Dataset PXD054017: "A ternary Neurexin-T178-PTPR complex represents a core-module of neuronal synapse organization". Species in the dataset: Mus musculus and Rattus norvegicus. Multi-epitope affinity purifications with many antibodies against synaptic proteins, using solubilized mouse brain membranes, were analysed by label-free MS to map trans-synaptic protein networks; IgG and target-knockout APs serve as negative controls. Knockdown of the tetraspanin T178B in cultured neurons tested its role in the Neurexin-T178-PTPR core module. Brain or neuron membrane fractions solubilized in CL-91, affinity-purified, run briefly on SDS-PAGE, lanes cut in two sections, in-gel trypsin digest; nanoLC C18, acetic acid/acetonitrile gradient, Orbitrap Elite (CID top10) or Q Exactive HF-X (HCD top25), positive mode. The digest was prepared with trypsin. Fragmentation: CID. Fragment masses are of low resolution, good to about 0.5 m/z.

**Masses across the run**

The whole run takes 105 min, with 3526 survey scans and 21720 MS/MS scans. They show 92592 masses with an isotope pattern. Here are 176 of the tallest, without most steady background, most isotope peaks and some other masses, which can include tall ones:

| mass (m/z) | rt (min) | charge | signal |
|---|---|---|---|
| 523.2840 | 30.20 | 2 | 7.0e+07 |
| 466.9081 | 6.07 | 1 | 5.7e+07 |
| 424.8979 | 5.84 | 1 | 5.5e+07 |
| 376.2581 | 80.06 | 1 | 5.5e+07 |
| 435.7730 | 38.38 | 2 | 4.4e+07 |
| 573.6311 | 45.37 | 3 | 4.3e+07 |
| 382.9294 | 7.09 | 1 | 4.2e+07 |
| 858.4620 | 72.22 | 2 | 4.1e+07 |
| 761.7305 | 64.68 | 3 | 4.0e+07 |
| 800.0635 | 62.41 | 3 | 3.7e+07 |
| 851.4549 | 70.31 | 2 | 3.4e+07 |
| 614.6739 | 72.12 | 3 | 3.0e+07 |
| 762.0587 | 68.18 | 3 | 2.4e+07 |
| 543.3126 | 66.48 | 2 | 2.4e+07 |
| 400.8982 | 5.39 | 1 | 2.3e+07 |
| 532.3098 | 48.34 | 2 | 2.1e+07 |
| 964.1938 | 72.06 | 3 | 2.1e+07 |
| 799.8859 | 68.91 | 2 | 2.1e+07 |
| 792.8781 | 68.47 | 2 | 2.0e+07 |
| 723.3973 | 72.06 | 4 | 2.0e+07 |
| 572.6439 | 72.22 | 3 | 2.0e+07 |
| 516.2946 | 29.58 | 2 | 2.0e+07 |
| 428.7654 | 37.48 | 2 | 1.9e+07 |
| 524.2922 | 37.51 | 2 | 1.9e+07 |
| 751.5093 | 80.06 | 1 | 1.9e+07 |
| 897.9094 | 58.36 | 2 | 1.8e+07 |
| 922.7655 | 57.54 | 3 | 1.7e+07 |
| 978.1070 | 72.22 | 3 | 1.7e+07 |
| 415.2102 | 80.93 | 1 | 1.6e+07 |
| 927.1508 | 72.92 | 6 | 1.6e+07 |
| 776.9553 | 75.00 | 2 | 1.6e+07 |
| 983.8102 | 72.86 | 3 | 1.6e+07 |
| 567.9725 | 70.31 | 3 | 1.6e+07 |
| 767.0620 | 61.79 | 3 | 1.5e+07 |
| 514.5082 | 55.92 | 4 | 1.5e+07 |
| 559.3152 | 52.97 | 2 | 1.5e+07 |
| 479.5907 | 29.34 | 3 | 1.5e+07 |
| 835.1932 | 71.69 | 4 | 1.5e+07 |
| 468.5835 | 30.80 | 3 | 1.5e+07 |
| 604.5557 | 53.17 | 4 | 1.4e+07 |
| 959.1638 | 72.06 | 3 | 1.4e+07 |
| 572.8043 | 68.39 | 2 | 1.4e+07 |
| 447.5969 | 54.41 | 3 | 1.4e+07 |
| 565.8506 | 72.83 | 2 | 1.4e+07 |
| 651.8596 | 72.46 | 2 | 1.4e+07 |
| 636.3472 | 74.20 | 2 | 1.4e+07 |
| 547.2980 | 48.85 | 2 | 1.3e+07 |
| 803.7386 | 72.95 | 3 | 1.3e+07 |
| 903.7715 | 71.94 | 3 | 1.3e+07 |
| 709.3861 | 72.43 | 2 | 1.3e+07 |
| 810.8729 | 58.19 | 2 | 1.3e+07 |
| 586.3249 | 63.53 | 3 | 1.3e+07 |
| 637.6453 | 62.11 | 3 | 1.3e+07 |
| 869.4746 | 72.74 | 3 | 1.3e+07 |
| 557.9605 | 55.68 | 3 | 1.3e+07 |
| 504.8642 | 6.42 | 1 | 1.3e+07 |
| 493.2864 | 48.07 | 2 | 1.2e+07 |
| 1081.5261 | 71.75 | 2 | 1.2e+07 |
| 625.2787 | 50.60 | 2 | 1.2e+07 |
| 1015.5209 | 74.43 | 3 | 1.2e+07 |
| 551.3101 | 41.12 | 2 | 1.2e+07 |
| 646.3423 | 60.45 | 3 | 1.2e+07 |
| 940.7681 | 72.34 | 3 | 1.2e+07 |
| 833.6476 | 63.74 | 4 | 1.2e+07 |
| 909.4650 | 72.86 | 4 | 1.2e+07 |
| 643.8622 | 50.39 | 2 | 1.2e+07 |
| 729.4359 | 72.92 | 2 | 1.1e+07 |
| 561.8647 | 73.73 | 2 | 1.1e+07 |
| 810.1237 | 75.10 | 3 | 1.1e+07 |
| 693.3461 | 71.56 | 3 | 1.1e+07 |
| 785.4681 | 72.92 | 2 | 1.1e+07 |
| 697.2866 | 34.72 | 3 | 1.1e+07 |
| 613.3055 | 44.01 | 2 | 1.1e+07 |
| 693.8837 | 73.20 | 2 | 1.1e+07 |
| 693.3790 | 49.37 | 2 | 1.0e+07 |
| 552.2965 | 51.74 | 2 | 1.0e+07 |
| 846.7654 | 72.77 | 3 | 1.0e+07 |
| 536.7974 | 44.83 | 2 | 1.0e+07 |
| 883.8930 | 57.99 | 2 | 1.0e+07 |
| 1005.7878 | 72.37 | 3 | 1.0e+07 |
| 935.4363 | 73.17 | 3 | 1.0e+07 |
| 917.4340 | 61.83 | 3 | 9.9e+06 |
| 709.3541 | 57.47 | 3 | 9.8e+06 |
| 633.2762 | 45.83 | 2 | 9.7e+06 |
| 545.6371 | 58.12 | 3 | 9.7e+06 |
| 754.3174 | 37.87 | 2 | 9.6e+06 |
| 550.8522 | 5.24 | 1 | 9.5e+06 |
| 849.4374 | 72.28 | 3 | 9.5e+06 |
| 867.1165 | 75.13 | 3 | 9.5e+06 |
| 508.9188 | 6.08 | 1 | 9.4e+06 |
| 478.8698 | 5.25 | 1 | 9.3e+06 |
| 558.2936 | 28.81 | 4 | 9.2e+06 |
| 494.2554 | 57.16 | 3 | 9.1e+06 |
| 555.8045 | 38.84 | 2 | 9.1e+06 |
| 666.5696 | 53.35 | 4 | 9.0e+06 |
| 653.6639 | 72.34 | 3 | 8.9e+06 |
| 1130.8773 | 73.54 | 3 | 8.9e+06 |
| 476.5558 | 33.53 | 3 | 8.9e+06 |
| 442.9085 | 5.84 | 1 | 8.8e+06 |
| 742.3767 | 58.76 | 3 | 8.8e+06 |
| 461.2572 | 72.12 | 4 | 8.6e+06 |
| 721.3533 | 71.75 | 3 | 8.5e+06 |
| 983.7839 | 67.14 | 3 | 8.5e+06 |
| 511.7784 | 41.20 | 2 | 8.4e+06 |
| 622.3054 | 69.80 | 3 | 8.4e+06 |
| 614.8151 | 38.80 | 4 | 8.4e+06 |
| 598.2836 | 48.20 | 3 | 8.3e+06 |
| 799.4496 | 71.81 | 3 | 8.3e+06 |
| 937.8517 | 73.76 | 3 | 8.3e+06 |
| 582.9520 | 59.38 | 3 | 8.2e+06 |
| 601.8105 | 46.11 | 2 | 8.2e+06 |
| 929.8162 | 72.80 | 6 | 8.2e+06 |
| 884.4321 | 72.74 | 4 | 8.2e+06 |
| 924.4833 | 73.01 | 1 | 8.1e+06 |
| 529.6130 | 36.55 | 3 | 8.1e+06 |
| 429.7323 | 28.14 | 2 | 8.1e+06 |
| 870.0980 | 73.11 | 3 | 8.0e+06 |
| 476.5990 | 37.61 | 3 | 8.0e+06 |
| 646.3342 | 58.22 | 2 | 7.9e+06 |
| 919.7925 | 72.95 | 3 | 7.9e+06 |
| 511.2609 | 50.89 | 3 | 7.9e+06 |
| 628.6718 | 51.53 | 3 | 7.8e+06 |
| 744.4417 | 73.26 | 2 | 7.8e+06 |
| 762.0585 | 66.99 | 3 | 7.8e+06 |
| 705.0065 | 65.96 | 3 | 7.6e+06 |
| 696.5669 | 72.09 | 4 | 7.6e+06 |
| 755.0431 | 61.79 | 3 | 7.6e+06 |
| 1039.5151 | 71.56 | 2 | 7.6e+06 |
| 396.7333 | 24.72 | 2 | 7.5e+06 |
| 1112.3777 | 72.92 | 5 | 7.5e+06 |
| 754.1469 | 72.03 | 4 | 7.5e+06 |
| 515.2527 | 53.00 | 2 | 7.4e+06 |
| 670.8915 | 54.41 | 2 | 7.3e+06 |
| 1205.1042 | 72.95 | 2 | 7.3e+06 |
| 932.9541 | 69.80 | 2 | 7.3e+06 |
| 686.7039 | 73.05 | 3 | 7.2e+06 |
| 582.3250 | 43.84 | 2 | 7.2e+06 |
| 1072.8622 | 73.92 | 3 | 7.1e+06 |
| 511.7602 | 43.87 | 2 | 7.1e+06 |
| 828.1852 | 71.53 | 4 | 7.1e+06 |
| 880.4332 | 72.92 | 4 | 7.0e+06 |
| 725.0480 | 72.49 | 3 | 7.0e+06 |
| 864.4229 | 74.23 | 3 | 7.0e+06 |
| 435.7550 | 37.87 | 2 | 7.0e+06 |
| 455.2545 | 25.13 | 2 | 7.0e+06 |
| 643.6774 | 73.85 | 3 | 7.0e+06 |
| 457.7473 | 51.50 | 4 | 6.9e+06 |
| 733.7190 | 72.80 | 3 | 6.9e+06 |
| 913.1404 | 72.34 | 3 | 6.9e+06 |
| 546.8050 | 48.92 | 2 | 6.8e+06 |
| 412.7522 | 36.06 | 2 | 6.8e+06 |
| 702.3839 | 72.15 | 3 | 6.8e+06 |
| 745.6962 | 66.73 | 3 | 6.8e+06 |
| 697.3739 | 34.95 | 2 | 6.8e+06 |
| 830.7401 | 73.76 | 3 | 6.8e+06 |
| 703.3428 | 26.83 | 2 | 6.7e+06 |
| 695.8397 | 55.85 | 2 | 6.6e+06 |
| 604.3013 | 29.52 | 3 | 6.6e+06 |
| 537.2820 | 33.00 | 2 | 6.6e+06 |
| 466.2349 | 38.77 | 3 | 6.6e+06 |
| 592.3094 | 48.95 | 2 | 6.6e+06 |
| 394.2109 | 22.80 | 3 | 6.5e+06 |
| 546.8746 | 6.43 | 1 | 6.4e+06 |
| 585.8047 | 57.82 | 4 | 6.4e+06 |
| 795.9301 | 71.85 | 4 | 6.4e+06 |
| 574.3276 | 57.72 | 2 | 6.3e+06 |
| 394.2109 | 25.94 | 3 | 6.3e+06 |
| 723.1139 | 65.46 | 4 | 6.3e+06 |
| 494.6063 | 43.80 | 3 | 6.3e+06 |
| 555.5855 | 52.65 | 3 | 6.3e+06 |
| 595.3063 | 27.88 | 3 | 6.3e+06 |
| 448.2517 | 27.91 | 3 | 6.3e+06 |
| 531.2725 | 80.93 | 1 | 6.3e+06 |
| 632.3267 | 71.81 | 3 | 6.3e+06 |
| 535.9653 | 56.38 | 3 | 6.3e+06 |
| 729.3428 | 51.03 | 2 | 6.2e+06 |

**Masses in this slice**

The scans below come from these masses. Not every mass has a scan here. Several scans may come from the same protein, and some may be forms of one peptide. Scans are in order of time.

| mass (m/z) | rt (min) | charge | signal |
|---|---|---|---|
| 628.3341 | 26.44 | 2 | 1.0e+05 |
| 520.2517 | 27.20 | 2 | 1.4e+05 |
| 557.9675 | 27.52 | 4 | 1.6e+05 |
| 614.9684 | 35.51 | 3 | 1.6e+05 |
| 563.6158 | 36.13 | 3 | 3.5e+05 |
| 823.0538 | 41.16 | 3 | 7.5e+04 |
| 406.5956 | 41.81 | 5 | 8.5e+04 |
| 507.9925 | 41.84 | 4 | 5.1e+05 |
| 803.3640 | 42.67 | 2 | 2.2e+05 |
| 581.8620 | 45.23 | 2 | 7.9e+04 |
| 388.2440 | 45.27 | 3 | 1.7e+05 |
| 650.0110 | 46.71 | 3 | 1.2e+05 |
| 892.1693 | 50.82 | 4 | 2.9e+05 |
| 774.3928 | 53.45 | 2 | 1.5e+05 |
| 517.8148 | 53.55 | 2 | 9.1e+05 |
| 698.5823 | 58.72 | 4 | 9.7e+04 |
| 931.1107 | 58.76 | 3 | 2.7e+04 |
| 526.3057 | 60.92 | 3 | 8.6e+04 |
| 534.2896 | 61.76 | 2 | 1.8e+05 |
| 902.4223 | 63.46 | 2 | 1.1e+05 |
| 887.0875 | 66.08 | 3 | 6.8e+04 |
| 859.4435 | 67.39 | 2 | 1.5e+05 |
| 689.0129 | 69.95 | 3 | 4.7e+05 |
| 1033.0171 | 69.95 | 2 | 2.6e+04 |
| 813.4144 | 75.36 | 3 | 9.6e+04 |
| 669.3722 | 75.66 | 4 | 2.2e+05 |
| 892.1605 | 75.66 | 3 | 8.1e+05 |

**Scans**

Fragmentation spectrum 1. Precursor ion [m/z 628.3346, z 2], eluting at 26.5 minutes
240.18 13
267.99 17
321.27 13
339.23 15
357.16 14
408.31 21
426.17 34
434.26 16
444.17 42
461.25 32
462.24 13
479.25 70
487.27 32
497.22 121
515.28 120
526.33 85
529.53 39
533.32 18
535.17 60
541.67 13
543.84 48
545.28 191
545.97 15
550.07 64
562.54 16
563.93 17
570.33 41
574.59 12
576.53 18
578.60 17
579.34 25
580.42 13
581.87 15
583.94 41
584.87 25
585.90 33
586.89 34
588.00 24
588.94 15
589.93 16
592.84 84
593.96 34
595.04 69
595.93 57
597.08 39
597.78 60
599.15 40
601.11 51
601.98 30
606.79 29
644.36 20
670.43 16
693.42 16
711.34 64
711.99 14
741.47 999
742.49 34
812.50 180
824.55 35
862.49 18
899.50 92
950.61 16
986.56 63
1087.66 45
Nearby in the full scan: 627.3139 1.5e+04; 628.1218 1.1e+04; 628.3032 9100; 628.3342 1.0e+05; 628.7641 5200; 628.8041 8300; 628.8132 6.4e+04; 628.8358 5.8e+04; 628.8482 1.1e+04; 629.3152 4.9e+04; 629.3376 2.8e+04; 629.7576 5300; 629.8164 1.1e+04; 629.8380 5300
Leading candidate: APTSSAPVPATTR
ID confidence: 0.99
From: Dendrin (Ddn, Q80TS7)
Ions assigned:
426.17: b5-H2O
444.17: b5
487.27: a6
497.22: b6-H2O
515.28: b6
545.28: y5
592.84: y12^2
644.36: y6
711.34: b8
741.47: y7
742.49: y7 isotope
812.50: y8
899.50: y9
986.56: y10
1087.66: y11

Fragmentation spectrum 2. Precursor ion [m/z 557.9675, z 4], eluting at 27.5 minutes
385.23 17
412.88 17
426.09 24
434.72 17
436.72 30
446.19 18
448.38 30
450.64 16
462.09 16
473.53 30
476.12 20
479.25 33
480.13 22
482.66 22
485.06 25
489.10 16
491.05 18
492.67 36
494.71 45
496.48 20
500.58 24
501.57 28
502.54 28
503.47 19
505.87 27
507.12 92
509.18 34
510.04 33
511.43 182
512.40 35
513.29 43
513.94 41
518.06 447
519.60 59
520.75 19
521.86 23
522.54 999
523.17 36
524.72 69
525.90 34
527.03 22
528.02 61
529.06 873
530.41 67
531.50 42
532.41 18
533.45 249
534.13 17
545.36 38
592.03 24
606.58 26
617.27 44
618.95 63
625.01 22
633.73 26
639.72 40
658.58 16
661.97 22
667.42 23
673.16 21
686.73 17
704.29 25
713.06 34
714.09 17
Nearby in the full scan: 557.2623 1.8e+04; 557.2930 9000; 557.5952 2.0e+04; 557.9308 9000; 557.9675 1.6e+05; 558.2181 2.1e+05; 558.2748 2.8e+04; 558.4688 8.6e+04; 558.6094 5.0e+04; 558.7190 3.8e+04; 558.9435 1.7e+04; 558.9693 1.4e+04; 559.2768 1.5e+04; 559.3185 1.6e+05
Leading candidate: unassigned

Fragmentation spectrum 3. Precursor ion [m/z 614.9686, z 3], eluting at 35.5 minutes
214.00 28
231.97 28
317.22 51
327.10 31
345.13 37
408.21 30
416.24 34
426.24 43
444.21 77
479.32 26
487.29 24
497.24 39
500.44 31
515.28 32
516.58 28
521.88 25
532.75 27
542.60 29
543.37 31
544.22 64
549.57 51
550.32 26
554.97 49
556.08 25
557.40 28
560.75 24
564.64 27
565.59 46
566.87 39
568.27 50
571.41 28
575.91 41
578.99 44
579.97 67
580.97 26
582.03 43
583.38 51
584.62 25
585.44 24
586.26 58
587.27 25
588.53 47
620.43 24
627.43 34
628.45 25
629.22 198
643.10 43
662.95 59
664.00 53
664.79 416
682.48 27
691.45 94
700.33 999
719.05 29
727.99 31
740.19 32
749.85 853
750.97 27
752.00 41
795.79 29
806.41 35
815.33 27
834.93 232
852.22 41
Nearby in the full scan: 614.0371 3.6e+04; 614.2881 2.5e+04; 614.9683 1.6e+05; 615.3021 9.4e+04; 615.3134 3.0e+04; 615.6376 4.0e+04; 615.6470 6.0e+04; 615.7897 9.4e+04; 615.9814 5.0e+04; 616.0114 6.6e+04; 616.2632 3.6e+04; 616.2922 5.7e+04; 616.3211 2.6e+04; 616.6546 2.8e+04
Leading candidate: SSGLVAAGLNSAGDSHSQGK
ID confidence: 0.99
From: Dendrin (Ddn, Q80TS7)
Ions assigned:
231.97: b3
345.13: b4
444.21: b5
586.26: b7
587.27: b7 isotope
629.22: y13^2
664.79: y14^2
691.45: y15-H2O^2
700.33: y15^2
749.85: y16^2
815.33: y8
834.93: y18^2

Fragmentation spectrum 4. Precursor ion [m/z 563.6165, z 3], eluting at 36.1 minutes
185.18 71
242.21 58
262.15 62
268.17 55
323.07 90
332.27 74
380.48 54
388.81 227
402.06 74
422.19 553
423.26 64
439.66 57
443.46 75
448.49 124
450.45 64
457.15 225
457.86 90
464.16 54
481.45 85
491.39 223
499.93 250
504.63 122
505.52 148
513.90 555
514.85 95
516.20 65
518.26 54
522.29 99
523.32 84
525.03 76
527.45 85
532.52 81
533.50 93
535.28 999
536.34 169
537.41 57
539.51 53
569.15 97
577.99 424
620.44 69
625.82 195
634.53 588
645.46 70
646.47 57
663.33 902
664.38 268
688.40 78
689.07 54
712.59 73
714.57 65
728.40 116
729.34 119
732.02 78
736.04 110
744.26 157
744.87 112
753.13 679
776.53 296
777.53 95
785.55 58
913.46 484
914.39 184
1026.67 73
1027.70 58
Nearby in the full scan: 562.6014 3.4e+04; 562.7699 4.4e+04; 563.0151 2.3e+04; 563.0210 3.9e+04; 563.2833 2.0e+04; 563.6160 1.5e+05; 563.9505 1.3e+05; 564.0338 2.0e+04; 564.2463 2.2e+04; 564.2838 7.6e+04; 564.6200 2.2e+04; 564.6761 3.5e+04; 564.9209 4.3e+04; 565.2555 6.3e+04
Leading candidate: AIEREEGQLQLC(cam)SR
ID confidence: 0.99
From: Glutamate receptor ionotropic, NMDA 1 (Grin1, P35438)
Ions assigned:
185.18: b2
262.15: y2
268.17: y4^2
332.27: y5^2
388.81: y6^2
422.19: y3
423.26: y3 isotope
457.15: b8^2
481.45: y8^2
513.90: b9^2
518.26: y4-NH3
535.28: y4
536.34: y4 isotope
577.99: b10^2
625.82: b11-NH3^2 or b11-H2O^2
634.53: b11^2
663.33: y5
664.38: y5 isotope
688.40: y11^2
714.57: b12^2
728.40: b6
753.13: y12^2
776.53: y6
777.53: y6 isotope
913.46: b8
914.39: b8 isotope
1026.67: b9
1027.70: b9 isotope

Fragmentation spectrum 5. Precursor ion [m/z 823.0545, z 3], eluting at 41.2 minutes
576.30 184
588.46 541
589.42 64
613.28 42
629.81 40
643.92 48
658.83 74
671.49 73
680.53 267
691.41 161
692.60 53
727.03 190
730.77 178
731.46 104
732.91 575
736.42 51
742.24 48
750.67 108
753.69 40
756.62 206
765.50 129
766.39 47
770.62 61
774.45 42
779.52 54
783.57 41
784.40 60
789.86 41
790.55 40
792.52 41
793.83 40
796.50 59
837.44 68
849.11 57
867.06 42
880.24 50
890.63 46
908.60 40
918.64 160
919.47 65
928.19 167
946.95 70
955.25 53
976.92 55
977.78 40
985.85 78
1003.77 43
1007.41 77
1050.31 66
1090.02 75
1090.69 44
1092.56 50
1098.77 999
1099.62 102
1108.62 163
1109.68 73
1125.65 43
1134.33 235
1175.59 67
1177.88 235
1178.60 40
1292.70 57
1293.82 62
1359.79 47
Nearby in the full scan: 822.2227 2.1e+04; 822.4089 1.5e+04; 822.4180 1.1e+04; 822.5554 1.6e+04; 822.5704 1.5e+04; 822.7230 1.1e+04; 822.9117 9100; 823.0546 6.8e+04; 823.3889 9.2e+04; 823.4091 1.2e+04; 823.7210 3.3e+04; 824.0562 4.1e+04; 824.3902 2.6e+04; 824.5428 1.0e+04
Leading candidate: ISAPEDGTHVTPSPC(cam)VQDSSLNR
ID confidence: 0.99
From: TRIO and F-actin-binding protein (Triobp, Q99KW3)
Ions assigned:
576.30: y5
588.46: y10^2
613.28: b6
680.53: y12^2
691.41: y6
692.60: y6 isotope
730.77: y13^2
732.91: y20^3
756.62: y21^3
849.11: y15^2
908.60: b9
918.64: y8
919.47: y8 isotope
928.19: y17^2
1007.41: b10
1098.77: y20^2
1108.62: b11
1109.68: b11 isotope
1134.33: y21^2
1175.59: y10
1177.88: y22^2
1292.70: b13
1359.79: y12

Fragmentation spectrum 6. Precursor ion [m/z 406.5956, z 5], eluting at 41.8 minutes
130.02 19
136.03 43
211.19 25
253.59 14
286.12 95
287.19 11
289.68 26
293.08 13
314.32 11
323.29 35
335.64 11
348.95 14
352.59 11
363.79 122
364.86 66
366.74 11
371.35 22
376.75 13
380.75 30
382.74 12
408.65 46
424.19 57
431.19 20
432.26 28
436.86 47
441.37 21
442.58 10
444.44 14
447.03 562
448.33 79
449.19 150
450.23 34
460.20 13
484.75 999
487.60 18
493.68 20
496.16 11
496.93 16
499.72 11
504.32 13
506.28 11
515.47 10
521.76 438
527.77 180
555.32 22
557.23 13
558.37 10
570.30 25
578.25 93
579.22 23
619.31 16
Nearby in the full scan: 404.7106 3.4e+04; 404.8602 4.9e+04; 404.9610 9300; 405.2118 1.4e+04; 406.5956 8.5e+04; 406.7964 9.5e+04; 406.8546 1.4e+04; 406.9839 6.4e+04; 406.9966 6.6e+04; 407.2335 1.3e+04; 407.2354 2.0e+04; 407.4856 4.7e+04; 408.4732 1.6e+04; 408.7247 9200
Leading candidate: REYEIDGRDYHFVSSR
ID confidence: 0.99
From: Disks large homolog 4 (Dlg4, Q62108)
Ions assigned:
136.03: Y immonium
286.12: b2
447.03: y11^3
449.19: b3
450.23: b3 isotope
484.75: y12^3
527.77: y13^3
578.25: b4
579.22: b4 isotope

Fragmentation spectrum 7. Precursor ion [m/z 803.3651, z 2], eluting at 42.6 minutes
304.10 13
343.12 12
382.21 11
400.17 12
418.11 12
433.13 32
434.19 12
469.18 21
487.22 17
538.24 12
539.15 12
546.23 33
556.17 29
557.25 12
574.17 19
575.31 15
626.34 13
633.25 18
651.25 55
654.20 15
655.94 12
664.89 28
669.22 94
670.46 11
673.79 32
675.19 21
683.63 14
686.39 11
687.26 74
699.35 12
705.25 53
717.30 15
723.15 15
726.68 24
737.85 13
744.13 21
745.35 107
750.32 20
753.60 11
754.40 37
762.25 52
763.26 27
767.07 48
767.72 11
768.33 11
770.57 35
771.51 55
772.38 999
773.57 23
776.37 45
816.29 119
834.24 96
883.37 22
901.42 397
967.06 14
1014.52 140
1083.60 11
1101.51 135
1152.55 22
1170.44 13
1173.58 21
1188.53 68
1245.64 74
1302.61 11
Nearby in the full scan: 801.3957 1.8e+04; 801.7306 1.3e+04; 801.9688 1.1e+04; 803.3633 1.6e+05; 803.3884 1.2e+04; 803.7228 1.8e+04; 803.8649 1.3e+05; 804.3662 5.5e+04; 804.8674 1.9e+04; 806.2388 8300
Leading candidate: DGSTGSSLEPELEER
ID confidence: 0.99
From: Rho GTPase-activating protein 39 (Arhgap39, P59281)
Ions assigned:
433.13: y3
434.19: y3 isotope
546.23: y4
664.89: y12-H2O^2
673.79: y12^2
675.19: y5
687.26: b8-H2O
705.25: b8
754.40: y6-H2O
772.38: y6
773.57: y6 isotope
816.29: b9-H2O
834.24: b9
883.37: y7-H2O
901.42: y7
1014.52: y8
1101.51: y9
1173.58: b12
1188.53: y10
1245.64: y11

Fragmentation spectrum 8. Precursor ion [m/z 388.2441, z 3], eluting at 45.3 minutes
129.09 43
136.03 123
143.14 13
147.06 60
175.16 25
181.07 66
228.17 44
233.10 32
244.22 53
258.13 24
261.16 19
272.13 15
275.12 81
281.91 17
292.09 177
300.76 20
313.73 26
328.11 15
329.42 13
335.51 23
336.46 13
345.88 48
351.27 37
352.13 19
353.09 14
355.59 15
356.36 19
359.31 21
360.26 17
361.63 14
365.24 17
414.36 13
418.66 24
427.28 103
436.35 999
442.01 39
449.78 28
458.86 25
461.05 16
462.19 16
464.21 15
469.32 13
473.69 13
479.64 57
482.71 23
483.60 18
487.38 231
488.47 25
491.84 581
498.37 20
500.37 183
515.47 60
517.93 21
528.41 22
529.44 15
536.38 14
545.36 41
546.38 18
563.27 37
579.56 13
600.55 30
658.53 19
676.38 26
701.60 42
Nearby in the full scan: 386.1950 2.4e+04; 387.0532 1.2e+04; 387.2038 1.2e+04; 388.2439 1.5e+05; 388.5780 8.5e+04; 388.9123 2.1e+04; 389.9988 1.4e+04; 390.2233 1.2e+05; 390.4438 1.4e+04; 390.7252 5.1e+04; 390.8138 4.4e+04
Leading candidate: YQGLTILVKK
ID confidence: 0.99
From: Glutamate receptor ionotropic, NMDA 1 (Grin1, P35438)
Ions assigned:
129.09: y1-H2O
136.03: Y immonium
147.06: y1
244.22: y4^2
258.13: y2-NH3
275.12: y2 or b2-NH3
292.09: b2
351.27: y6^2
427.28: y8-H2O^2
436.35: y8^2
487.38: y4
488.47: y4 isotope
500.37: y9^2
563.27: b5
600.55: y5
676.38: b6
701.60: y6

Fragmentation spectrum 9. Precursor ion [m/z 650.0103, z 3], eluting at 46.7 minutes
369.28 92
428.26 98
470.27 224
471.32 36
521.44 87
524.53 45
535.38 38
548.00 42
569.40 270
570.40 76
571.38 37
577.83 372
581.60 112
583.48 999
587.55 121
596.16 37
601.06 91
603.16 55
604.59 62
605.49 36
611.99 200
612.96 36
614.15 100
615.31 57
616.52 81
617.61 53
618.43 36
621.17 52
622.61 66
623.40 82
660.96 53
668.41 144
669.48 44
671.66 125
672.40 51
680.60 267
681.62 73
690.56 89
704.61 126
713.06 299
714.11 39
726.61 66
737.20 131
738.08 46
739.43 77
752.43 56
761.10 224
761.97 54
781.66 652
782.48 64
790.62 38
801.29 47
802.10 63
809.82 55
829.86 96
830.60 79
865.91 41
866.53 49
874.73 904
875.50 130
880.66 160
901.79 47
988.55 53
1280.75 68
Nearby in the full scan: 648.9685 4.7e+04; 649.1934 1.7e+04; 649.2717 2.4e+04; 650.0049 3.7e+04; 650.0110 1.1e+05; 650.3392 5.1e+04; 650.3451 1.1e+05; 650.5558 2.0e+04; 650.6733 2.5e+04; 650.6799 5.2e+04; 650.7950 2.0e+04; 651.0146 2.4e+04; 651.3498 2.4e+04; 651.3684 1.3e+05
Leading candidate: TVWHRPQNC(cam)DIIPLAK
ID confidence: 0.90
From: Rho GTPase-activating protein 39 (Arhgap39, P59281)
Ions assigned:
369.28: b3-H2O
428.26: y4
521.44: y13^3
583.48: y14^3
616.52: y15^3
680.60: b5
681.62: b5 isotope
713.06: y12^2
761.10: b12^2
781.66: y13^2
874.73: y14^2

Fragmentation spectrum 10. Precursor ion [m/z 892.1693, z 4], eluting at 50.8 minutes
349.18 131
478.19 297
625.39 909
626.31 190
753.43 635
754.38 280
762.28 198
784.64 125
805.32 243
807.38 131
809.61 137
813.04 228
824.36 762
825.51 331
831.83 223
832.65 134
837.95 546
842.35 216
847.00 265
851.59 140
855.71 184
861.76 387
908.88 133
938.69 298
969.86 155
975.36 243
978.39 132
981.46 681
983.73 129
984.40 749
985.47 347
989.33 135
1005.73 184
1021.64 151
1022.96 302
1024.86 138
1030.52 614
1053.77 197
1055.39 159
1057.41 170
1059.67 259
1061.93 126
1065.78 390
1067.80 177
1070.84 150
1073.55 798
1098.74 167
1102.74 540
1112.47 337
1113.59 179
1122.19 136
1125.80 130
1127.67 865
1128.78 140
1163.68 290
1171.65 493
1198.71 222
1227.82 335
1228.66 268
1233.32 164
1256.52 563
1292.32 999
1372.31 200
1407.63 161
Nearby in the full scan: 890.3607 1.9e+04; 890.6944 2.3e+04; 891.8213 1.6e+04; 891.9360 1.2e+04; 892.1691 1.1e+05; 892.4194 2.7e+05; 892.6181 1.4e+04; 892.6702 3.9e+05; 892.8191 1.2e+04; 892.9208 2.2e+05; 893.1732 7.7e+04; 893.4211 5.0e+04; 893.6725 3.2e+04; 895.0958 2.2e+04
Leading candidate: SVSVQTNLASPEPHLHPSQSEDLGAC(cam)AQFESSR
ID confidence: 0.90
From: Rho GTPase-activating protein 39 (Arhgap39, P59281)
Ions assigned:
349.18: y3
478.19: y4
625.39: y5
626.31: y5 isotope
753.43: y6
754.38: y6 isotope
807.38: y7-NH3
824.36: y7
825.51: y7 isotope
837.95: b24^3
861.76: b25^3
938.69: b27^3
981.46: b28^3
984.40: y8
985.47: y8 isotope
1005.73: b19^2
1030.52: b29^3
1055.39: y9
1112.47: y10
1227.82: b23^2
1256.52: b24^2
1407.63: b27^2

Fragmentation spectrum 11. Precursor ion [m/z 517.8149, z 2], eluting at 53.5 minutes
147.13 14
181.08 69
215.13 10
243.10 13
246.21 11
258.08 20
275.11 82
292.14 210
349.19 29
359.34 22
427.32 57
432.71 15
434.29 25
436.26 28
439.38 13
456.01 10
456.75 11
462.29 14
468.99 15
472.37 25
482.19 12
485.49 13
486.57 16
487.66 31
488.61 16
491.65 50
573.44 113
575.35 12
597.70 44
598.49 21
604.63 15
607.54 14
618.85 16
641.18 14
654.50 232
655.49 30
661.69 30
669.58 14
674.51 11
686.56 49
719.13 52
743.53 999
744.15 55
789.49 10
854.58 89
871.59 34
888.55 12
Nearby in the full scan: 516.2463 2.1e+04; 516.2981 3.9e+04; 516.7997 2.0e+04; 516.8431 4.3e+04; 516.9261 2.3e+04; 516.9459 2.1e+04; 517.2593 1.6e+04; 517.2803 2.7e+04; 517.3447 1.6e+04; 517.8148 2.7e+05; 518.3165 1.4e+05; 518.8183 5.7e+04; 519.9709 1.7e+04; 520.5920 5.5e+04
Against scan 8, this peptide measures about 128.10 Da lighter. Recurring here: scan 8's b2. Moved by the same mass, divided by the ion's charge: that scan's y4 to 359.34 (y3 here), y5 to 472.37 (y4 here), y6 to 573.44 (y5 here), y9^2 to 436.26 (y8^2 here).
Leading candidate: YQGLTILVK
ID confidence: 0.99
From: Glutamate receptor ionotropic, NMDA 1 (Grin1, P35438)
Ions assigned:
275.11: b2-NH3
292.14: b2
349.19: b3
359.34: y3
427.32: y8-H2O^2
434.29: a4
436.26: y8^2
462.29: b4
472.37: y4
573.44: y5
686.56: y6
743.53: y7
789.49: b7
854.58: y8-NH3
888.55: b8

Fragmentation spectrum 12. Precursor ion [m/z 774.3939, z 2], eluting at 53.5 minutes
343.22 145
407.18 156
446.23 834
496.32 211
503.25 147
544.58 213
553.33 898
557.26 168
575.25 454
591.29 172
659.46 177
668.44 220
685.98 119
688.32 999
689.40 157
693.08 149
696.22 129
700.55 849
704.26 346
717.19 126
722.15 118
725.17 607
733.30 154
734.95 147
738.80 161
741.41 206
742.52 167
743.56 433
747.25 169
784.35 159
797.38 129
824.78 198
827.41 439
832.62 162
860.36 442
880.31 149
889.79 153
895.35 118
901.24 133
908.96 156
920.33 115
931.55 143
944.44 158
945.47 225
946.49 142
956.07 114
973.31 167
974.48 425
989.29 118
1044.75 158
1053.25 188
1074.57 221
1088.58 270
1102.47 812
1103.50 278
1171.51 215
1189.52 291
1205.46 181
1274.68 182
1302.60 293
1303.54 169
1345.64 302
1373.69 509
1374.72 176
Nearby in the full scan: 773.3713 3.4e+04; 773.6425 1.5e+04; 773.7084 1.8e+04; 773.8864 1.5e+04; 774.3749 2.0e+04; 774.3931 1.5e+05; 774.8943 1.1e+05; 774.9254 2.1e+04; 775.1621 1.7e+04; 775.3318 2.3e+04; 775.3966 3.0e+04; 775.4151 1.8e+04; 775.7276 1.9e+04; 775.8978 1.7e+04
Leading candidate: (pyro)-QTTENFRLESLAR
ID confidence: 0.99
From: Rho GTPase-activating protein 39 (Arhgap39, P59281)
Ions assigned:
446.23: y4
496.32: y8^2
553.33: y9^2
557.26: b5 or y5-H2O
575.25: y5
668.44: y11^2
688.32: y6
689.40: y6 isotope
704.26: b6
827.41: y7-NH3
860.36: b7
945.47: a8
973.31: b8
974.48: y8-NH3
1088.58: y9-NH3
1102.47: b9
1103.50: b9 isotope
1171.51: b10-H2O
1189.52: b10
1302.60: b11
1303.54: b11 isotope
1373.69: b12
1374.72: b12 isotope

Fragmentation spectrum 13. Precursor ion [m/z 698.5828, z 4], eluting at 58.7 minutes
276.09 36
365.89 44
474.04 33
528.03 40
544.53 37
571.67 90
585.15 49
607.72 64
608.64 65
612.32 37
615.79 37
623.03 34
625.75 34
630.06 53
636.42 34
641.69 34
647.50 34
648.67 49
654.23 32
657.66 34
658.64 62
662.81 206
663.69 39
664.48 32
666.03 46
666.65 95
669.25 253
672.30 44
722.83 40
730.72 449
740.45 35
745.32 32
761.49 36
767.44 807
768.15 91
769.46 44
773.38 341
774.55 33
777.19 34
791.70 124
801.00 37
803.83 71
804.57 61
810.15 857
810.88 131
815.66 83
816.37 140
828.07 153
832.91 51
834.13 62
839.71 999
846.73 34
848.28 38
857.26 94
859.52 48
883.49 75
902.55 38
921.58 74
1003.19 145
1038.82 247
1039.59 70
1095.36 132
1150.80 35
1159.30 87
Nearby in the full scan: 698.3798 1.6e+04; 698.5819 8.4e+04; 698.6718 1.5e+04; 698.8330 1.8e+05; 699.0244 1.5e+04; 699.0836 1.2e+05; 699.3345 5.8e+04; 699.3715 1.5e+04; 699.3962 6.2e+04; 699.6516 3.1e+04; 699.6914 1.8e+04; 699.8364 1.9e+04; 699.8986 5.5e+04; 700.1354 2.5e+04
Leading candidate: SGMAQQIAYEMHLEQQSEGELQKR
ID confidence: 0.99
From: Ral GTPase-activating protein subunit beta (Ralgapb, Q8BQZ4)
Ions assigned:
276.09: b3
544.53: y4
571.67: y14^3
666.65: y11^2
669.25: y16^3
730.72: b13^2 or y18^3
769.46: b8-H2O
773.38: y19^3
791.70: y13^2
839.71: y21^3
857.26: y14^2
921.58: y15^2
1003.19: y16^2
1038.82: y17^2
1095.36: y18^2
1159.30: y19^2

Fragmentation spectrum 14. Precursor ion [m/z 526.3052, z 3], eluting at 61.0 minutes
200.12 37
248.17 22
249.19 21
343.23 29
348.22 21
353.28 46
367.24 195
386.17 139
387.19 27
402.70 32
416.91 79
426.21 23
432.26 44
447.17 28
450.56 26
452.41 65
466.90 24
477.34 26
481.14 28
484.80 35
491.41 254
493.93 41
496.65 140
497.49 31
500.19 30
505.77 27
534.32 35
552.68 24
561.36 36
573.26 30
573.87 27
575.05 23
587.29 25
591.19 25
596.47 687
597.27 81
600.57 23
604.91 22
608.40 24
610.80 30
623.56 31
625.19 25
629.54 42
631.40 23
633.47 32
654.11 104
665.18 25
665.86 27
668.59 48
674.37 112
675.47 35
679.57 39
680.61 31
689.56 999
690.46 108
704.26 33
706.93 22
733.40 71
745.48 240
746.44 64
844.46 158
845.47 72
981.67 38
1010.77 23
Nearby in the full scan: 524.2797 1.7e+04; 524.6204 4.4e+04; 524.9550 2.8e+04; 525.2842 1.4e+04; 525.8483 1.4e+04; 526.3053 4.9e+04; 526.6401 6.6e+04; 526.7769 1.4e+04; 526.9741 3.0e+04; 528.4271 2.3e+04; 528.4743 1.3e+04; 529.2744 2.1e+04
Leading candidate: AKADPLHVALEIATK
ID confidence: 0.99
From: Rho GTPase-activating protein 39 (Arhgap39, P59281)
Ions assigned:
200.12: b2
248.17: y2
367.24: b7^2
386.17: b4
387.19: b4 isotope
432.26: y4
491.41: y9^2
496.65: y14-H2O^3
561.36: y5
573.26: b11^2
596.47: y11^2
654.11: y12^2
674.37: y6
675.47: y6 isotope
689.56: y13^2
733.40: b7
745.48: y7
746.44: y7 isotope
844.46: y8
845.47: y8 isotope
981.67: y9

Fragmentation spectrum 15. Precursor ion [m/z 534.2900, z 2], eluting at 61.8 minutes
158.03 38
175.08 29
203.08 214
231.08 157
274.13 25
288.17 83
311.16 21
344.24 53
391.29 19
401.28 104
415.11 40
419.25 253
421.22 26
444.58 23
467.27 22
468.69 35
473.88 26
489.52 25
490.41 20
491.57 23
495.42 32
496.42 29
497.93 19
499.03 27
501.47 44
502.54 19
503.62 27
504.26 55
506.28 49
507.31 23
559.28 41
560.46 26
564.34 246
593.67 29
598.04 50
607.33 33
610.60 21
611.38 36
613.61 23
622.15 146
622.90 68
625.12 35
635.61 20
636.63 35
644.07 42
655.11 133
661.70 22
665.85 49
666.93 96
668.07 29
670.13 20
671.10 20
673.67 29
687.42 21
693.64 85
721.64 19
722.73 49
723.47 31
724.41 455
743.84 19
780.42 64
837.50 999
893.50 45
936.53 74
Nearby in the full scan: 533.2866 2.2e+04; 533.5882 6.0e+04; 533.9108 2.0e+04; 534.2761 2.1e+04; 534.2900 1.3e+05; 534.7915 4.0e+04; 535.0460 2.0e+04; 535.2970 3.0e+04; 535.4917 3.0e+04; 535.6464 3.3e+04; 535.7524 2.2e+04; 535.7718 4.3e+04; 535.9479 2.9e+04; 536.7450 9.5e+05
Leading candidate: MVLC(cam)YLIR
ID confidence: 0.99
From: Rho GTPase-activating protein 39 (Arhgap39, P59281)
Ions assigned:
175.08: y1
203.08: a2
231.08: b2
288.17: y2
344.24: b3
401.28: y3
419.25: y6^2
504.26: b4
564.34: y4
724.41: y5
780.42: b6
837.50: y6
893.50: b7
936.53: y7

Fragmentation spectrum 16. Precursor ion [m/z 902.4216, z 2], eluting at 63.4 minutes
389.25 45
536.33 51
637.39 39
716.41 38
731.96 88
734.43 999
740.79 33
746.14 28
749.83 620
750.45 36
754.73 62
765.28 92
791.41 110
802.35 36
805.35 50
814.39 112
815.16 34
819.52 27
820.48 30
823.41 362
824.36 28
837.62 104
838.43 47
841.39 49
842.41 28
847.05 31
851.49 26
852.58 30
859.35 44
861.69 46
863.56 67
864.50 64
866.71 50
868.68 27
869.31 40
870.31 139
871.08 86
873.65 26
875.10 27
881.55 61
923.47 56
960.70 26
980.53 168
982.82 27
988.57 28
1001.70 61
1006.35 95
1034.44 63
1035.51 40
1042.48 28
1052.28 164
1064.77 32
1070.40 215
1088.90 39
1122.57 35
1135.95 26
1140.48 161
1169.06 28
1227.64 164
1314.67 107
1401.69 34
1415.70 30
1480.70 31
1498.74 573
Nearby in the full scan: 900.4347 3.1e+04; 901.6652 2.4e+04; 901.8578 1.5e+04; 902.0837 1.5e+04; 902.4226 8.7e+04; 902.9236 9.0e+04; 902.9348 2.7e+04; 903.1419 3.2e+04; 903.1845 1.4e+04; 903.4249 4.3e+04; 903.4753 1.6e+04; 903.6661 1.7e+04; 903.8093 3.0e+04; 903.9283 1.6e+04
Leading candidate: SAM(ox)PSSSC(cam)VFPTFTLR
ID confidence: 0.99
From: Rho GTPase-activating protein 39 (Arhgap39, P59281)
Ions assigned:
389.25: y3
536.33: y4
637.39: y5
716.41: y6-H2O
734.43: y6
749.83: y13^2
814.39: y14-H2O^2
823.41: y14^2
863.56: y7-H2O
881.55: y7
923.47: b9
980.53: y8
1042.48: a10
1052.28: b10-H2O
1070.40: b10
1122.57: y9-H2O
1140.48: y9
1227.64: y10
1314.67: y11
1401.69: y12
1415.70: b13
1480.70: y13-H2O
1498.74: y13

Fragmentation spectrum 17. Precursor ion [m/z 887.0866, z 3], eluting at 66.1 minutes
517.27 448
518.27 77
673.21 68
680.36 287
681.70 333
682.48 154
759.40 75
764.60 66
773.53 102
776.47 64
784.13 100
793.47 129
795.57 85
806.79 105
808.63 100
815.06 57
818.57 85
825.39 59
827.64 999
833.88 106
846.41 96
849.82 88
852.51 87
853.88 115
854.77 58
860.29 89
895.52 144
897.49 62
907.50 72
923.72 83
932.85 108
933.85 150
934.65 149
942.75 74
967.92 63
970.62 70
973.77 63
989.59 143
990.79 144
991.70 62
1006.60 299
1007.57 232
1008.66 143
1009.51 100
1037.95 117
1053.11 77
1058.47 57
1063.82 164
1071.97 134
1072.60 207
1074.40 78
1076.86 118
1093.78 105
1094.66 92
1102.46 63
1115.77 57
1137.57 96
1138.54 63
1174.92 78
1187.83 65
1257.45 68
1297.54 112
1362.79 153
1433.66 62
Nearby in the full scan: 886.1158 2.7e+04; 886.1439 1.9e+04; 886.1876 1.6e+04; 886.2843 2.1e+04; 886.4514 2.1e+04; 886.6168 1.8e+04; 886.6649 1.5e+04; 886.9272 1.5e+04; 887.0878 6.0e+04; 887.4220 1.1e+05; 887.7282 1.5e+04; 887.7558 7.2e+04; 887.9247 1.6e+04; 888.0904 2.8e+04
Leading candidate: FQEQFLNVSGM(ox)PQELSQYPC(cam)LK
ID confidence: 0.99
From: Ral GTPase-activating protein subunit beta (Ralgapb, Q8BQZ4)
Ions assigned:
517.27: y4
518.27: y4 isotope
680.36: b5 or y5
681.70: y11^2
776.47: b6-NH3
784.13: y13^2
793.47: b6
818.57: y14-H2O^2
827.64: y14^2
895.52: y7
907.50: b7
989.59: b8-NH3
990.79: y17^2 or b17^2
1006.60: b8
1007.57: b8 isotope
1071.97: b18^2
1137.57: y9
1138.54: y9 isotope
1297.54: b11
1362.79: y11

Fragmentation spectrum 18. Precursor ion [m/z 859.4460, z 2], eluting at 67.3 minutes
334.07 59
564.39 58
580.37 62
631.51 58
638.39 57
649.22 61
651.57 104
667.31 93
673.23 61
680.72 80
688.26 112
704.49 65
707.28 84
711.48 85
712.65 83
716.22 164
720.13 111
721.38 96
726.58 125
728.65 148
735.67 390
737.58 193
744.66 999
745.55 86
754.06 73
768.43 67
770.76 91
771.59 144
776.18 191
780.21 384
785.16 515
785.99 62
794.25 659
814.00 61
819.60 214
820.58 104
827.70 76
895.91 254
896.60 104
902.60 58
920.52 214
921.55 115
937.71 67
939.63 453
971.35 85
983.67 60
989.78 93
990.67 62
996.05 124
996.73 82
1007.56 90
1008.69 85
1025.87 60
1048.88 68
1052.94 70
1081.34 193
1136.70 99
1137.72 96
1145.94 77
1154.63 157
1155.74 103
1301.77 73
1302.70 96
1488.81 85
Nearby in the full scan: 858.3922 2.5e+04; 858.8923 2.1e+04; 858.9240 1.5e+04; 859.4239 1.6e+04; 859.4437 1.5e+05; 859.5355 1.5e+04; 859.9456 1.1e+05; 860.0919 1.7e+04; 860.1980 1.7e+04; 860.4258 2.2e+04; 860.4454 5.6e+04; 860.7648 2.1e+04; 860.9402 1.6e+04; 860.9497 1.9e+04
Leading candidate: VLIQHLDTSFM(ox)EGVL
ID confidence: 0.99
From: Rho GTPase-activating protein 39 (Arhgap39, P59281)
Ions assigned:
564.39: y5
651.57: b11^2
704.49: b6
711.48: y6
744.66: b13^2 or y13-H2O^2
794.25: b14^2
819.60: b7
820.58: b7 isotope
902.60: b8-H2O
920.52: b8
921.55: b8 isotope
1007.56: b9
1136.70: b10-H2O
1154.63: b10
1155.74: b10 isotope
1301.77: b11
1488.81: y13-NH3

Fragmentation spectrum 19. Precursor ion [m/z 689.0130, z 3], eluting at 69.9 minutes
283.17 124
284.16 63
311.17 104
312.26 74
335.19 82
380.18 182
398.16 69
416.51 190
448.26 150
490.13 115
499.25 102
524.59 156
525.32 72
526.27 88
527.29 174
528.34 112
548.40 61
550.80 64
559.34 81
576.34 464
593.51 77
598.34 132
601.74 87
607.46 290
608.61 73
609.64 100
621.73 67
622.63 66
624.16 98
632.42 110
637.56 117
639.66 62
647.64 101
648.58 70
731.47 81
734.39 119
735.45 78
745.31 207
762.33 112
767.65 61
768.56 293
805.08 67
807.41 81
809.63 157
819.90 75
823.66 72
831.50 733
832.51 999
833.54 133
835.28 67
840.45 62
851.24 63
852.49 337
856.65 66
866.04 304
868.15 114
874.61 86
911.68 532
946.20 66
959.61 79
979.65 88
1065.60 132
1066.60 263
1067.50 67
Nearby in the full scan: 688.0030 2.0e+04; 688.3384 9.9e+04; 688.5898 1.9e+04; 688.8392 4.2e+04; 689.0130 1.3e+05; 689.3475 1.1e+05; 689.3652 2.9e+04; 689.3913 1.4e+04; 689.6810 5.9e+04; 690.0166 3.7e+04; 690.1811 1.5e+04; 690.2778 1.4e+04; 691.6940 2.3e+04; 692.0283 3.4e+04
Leading candidate: GWSAQGLRDELYIQLC(cam)R
ID confidence: 0.99
From: Rho GTPase-activating protein 39 (Arhgap39, P59281)
Ions assigned:
335.19: y2
448.26: y3
550.80: b10^2
559.34: y4-NH3 or a6
576.34: y4
598.34: b11-H2O^2
607.46: b11^2
745.31: b13^2
768.56: y12^2
809.63: b14^2
832.51: y13^2
852.49: y6
856.65: b8
866.04: b15^2
868.15: y14^2
911.68: y15^2
946.20: b16^2

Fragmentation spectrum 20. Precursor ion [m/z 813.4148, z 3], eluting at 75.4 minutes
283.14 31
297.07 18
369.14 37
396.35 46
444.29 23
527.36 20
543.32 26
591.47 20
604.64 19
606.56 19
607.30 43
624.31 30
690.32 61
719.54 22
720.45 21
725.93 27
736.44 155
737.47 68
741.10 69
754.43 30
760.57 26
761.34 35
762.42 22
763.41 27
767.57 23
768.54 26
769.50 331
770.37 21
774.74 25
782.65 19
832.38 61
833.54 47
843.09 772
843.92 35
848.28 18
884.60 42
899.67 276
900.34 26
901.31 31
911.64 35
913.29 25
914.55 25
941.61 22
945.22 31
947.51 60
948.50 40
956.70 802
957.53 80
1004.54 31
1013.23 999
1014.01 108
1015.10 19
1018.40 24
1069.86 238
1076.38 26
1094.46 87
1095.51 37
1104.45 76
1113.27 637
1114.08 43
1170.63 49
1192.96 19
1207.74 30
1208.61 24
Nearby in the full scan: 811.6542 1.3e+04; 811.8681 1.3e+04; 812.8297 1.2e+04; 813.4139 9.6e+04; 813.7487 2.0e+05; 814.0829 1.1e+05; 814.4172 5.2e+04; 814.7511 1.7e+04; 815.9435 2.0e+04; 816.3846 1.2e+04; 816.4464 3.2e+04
Leading candidate: VNSILNLFGSWLFDAAFVHC(cam)K
ID confidence: 0.99
From: Ral GTPase-activating protein subunit beta (Ralgapb, Q8BQZ4)
Ions assigned:
283.14: b3-H2O
444.29: y3
527.36: b5
543.32: y4
624.31: b6-NH3
690.32: y5
736.44: b7-H2O
737.47: b7-H2O isotope
741.10: y12^2
754.43: b7
761.34: y6
762.42: y6 isotope
769.50: y13^2
832.38: y7
843.09: y14^2
899.67: y15^2
956.70: y16^2
1013.23: y17^2
1069.86: y18^2
1094.46: y9
1095.51: y9 isotope
1113.27: y19^2
1207.74: y10
1208.61: y10 isotope

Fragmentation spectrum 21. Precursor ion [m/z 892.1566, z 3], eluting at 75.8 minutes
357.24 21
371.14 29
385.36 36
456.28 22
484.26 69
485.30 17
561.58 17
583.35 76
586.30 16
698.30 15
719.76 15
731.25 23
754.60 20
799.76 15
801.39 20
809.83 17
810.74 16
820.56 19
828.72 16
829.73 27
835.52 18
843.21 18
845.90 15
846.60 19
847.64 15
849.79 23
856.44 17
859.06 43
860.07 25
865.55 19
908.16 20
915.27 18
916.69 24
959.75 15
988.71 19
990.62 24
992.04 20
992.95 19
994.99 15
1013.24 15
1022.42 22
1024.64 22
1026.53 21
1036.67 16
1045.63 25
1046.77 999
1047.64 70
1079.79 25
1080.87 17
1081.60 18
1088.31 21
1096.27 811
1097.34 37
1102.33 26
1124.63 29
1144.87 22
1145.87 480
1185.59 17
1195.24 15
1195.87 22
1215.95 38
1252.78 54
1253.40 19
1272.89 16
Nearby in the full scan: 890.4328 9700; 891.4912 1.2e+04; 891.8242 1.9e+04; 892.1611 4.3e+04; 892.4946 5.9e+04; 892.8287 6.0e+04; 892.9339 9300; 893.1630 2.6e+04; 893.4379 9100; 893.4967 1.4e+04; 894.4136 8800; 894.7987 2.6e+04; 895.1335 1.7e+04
Leading candidate: GIDVVVPYFISALETILPDRELSK
ID confidence: 0.90
From: Ral GTPase-activating protein subunit beta (Ralgapb, Q8BQZ4)
Ions assigned:
357.24: a4
385.36: b4
456.28: a5
484.26: b5
485.30: b5 isotope
583.35: b6
990.62: b9
1046.77: y18^2
1096.27: y19^2
1145.87: y20^2
1252.78: y22^2

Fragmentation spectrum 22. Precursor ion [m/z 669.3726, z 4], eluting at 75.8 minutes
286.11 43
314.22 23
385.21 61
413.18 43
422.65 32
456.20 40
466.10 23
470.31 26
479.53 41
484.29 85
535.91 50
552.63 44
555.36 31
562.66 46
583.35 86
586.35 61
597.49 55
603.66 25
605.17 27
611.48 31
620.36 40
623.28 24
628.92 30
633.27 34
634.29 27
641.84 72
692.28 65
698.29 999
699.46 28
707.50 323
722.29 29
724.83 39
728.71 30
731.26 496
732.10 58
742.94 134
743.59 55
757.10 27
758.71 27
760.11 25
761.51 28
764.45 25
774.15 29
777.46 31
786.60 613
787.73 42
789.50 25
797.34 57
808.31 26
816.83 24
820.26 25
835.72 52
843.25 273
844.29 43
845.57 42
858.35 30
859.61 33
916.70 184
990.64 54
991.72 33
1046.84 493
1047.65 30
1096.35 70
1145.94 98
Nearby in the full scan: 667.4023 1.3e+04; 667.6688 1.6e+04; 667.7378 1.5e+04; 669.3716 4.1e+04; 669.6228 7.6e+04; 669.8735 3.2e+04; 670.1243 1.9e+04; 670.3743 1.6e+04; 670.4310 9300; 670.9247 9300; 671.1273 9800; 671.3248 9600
The same neutral mass as scan 21, in a different charge state and at about the same time. Recurring here: that scan's b4, b5, b6, b9, y18^2 and y20^2.
Leading candidate: GIDVVVPYFISALETILPDRELSK
ID confidence: 0.99
From: Ral GTPase-activating protein subunit beta (Ralgapb, Q8BQZ4)
Ions assigned:
286.11: b3
385.21: b4
484.29: b5
583.35: b6
698.29: y18^3
707.50: y12^2
731.26: y19^3
742.94: y13^2
786.60: y14^2
843.25: y15^2
916.70: y16^2
990.64: b9
991.72: b9 isotope
1046.84: y18^2
1145.94: y20^2

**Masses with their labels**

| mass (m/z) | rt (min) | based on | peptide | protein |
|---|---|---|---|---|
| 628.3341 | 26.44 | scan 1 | APTSSAPVPATTR | Ddn |
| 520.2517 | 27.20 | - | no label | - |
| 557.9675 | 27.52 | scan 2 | no label | - |
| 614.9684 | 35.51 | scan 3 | SSGLVAAGLNSAGDSHSQGK | Ddn |
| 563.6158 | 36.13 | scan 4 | AIEREEGQLQLC(cam)SR | Grin1 |
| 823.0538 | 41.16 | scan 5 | ISAPEDGTHVTPSPC(cam)VQDSSLNR | Triobp |
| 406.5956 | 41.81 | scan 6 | REYEIDGRDYHFVSSR | Dlg4 |
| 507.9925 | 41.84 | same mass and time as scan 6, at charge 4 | REYEIDGRDYHFVSSR | Dlg4 |
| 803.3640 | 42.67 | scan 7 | DGSTGSSLEPELEER | Arhgap39 |
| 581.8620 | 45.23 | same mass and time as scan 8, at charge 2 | YQGLTILVKK | Grin1 |
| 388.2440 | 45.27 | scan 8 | YQGLTILVKK | Grin1 |
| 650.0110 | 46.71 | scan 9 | TVWHRPQNC(cam)DIIPLAK | Arhgap39 |
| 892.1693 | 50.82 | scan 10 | SVSVQTNLASPEPHLHPSQSEDLGAC(cam)AQFESSR | Arhgap39 |
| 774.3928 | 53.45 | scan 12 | (pyro)-QTTENFRLESLAR | Arhgap39 |
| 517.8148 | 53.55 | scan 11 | YQGLTILVK | Grin1 |
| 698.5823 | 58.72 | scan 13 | SGMAQQIAYEMHLEQQSEGELQKR | Ralgapb |
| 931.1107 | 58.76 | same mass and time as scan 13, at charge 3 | SGMAQQIAYEMHLEQQSEGELQKR | Ralgapb |
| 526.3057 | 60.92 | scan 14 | AKADPLHVALEIATK | Arhgap39 |
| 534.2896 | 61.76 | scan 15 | MVLC(cam)YLIR | Arhgap39 |
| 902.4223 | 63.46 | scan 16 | SAM(ox)PSSSC(cam)VFPTFTLR | Arhgap39 |
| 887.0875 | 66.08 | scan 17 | FQEQFLNVSGM(ox)PQELSQYPC(cam)LK | Ralgapb |
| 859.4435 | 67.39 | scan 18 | VLIQHLDTSFM(ox)EGVL | Arhgap39 |
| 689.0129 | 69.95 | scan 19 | GWSAQGLRDELYIQLC(cam)R | Arhgap39 |
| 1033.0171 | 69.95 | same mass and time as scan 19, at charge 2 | GWSAQGLRDELYIQLC(cam)R | Arhgap39 |
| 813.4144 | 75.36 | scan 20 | VNSILNLFGSWLFDAAFVHC(cam)K | Ralgapb |
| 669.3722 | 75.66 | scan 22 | GIDVVVPYFISALETILPDRELSK | Ralgapb |
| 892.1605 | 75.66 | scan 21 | GIDVVVPYFISALETILPDRELSK | Ralgapb |

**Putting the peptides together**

- Scans 1 and 3: 2 peptides of Dendrin (Ddn, Q80TS7). These scans cover residues 251-263 and 317-336 of its 710 residues.
- Scans 4, 8 and 11: 3 peptides of Glutamate receptor ionotropic, NMDA 1 (Grin1, P35438). These scans cover residues 535-544 and 921-934 of its 938 residues.
- Scans 7, 9, 10, 12, 14, 15, 16, 18 and 19: 9 peptides of Rho GTPase-activating protein 39 (Arhgap39, P59281). These scans cover residues 90-105, 130-144, 628-660, 664-679, 752-796, 1033-1040 and 1093-1107 of its 1107 residues.
- Scans 13, 17, 20, 21 and 22: 4 peptides of Ral GTPase-activating protein subunit beta (Ralgapb, Q8BQZ4). These scans cover residues 308-329, 440-460, 567-590 and 1053-1076 of its 1484 residues.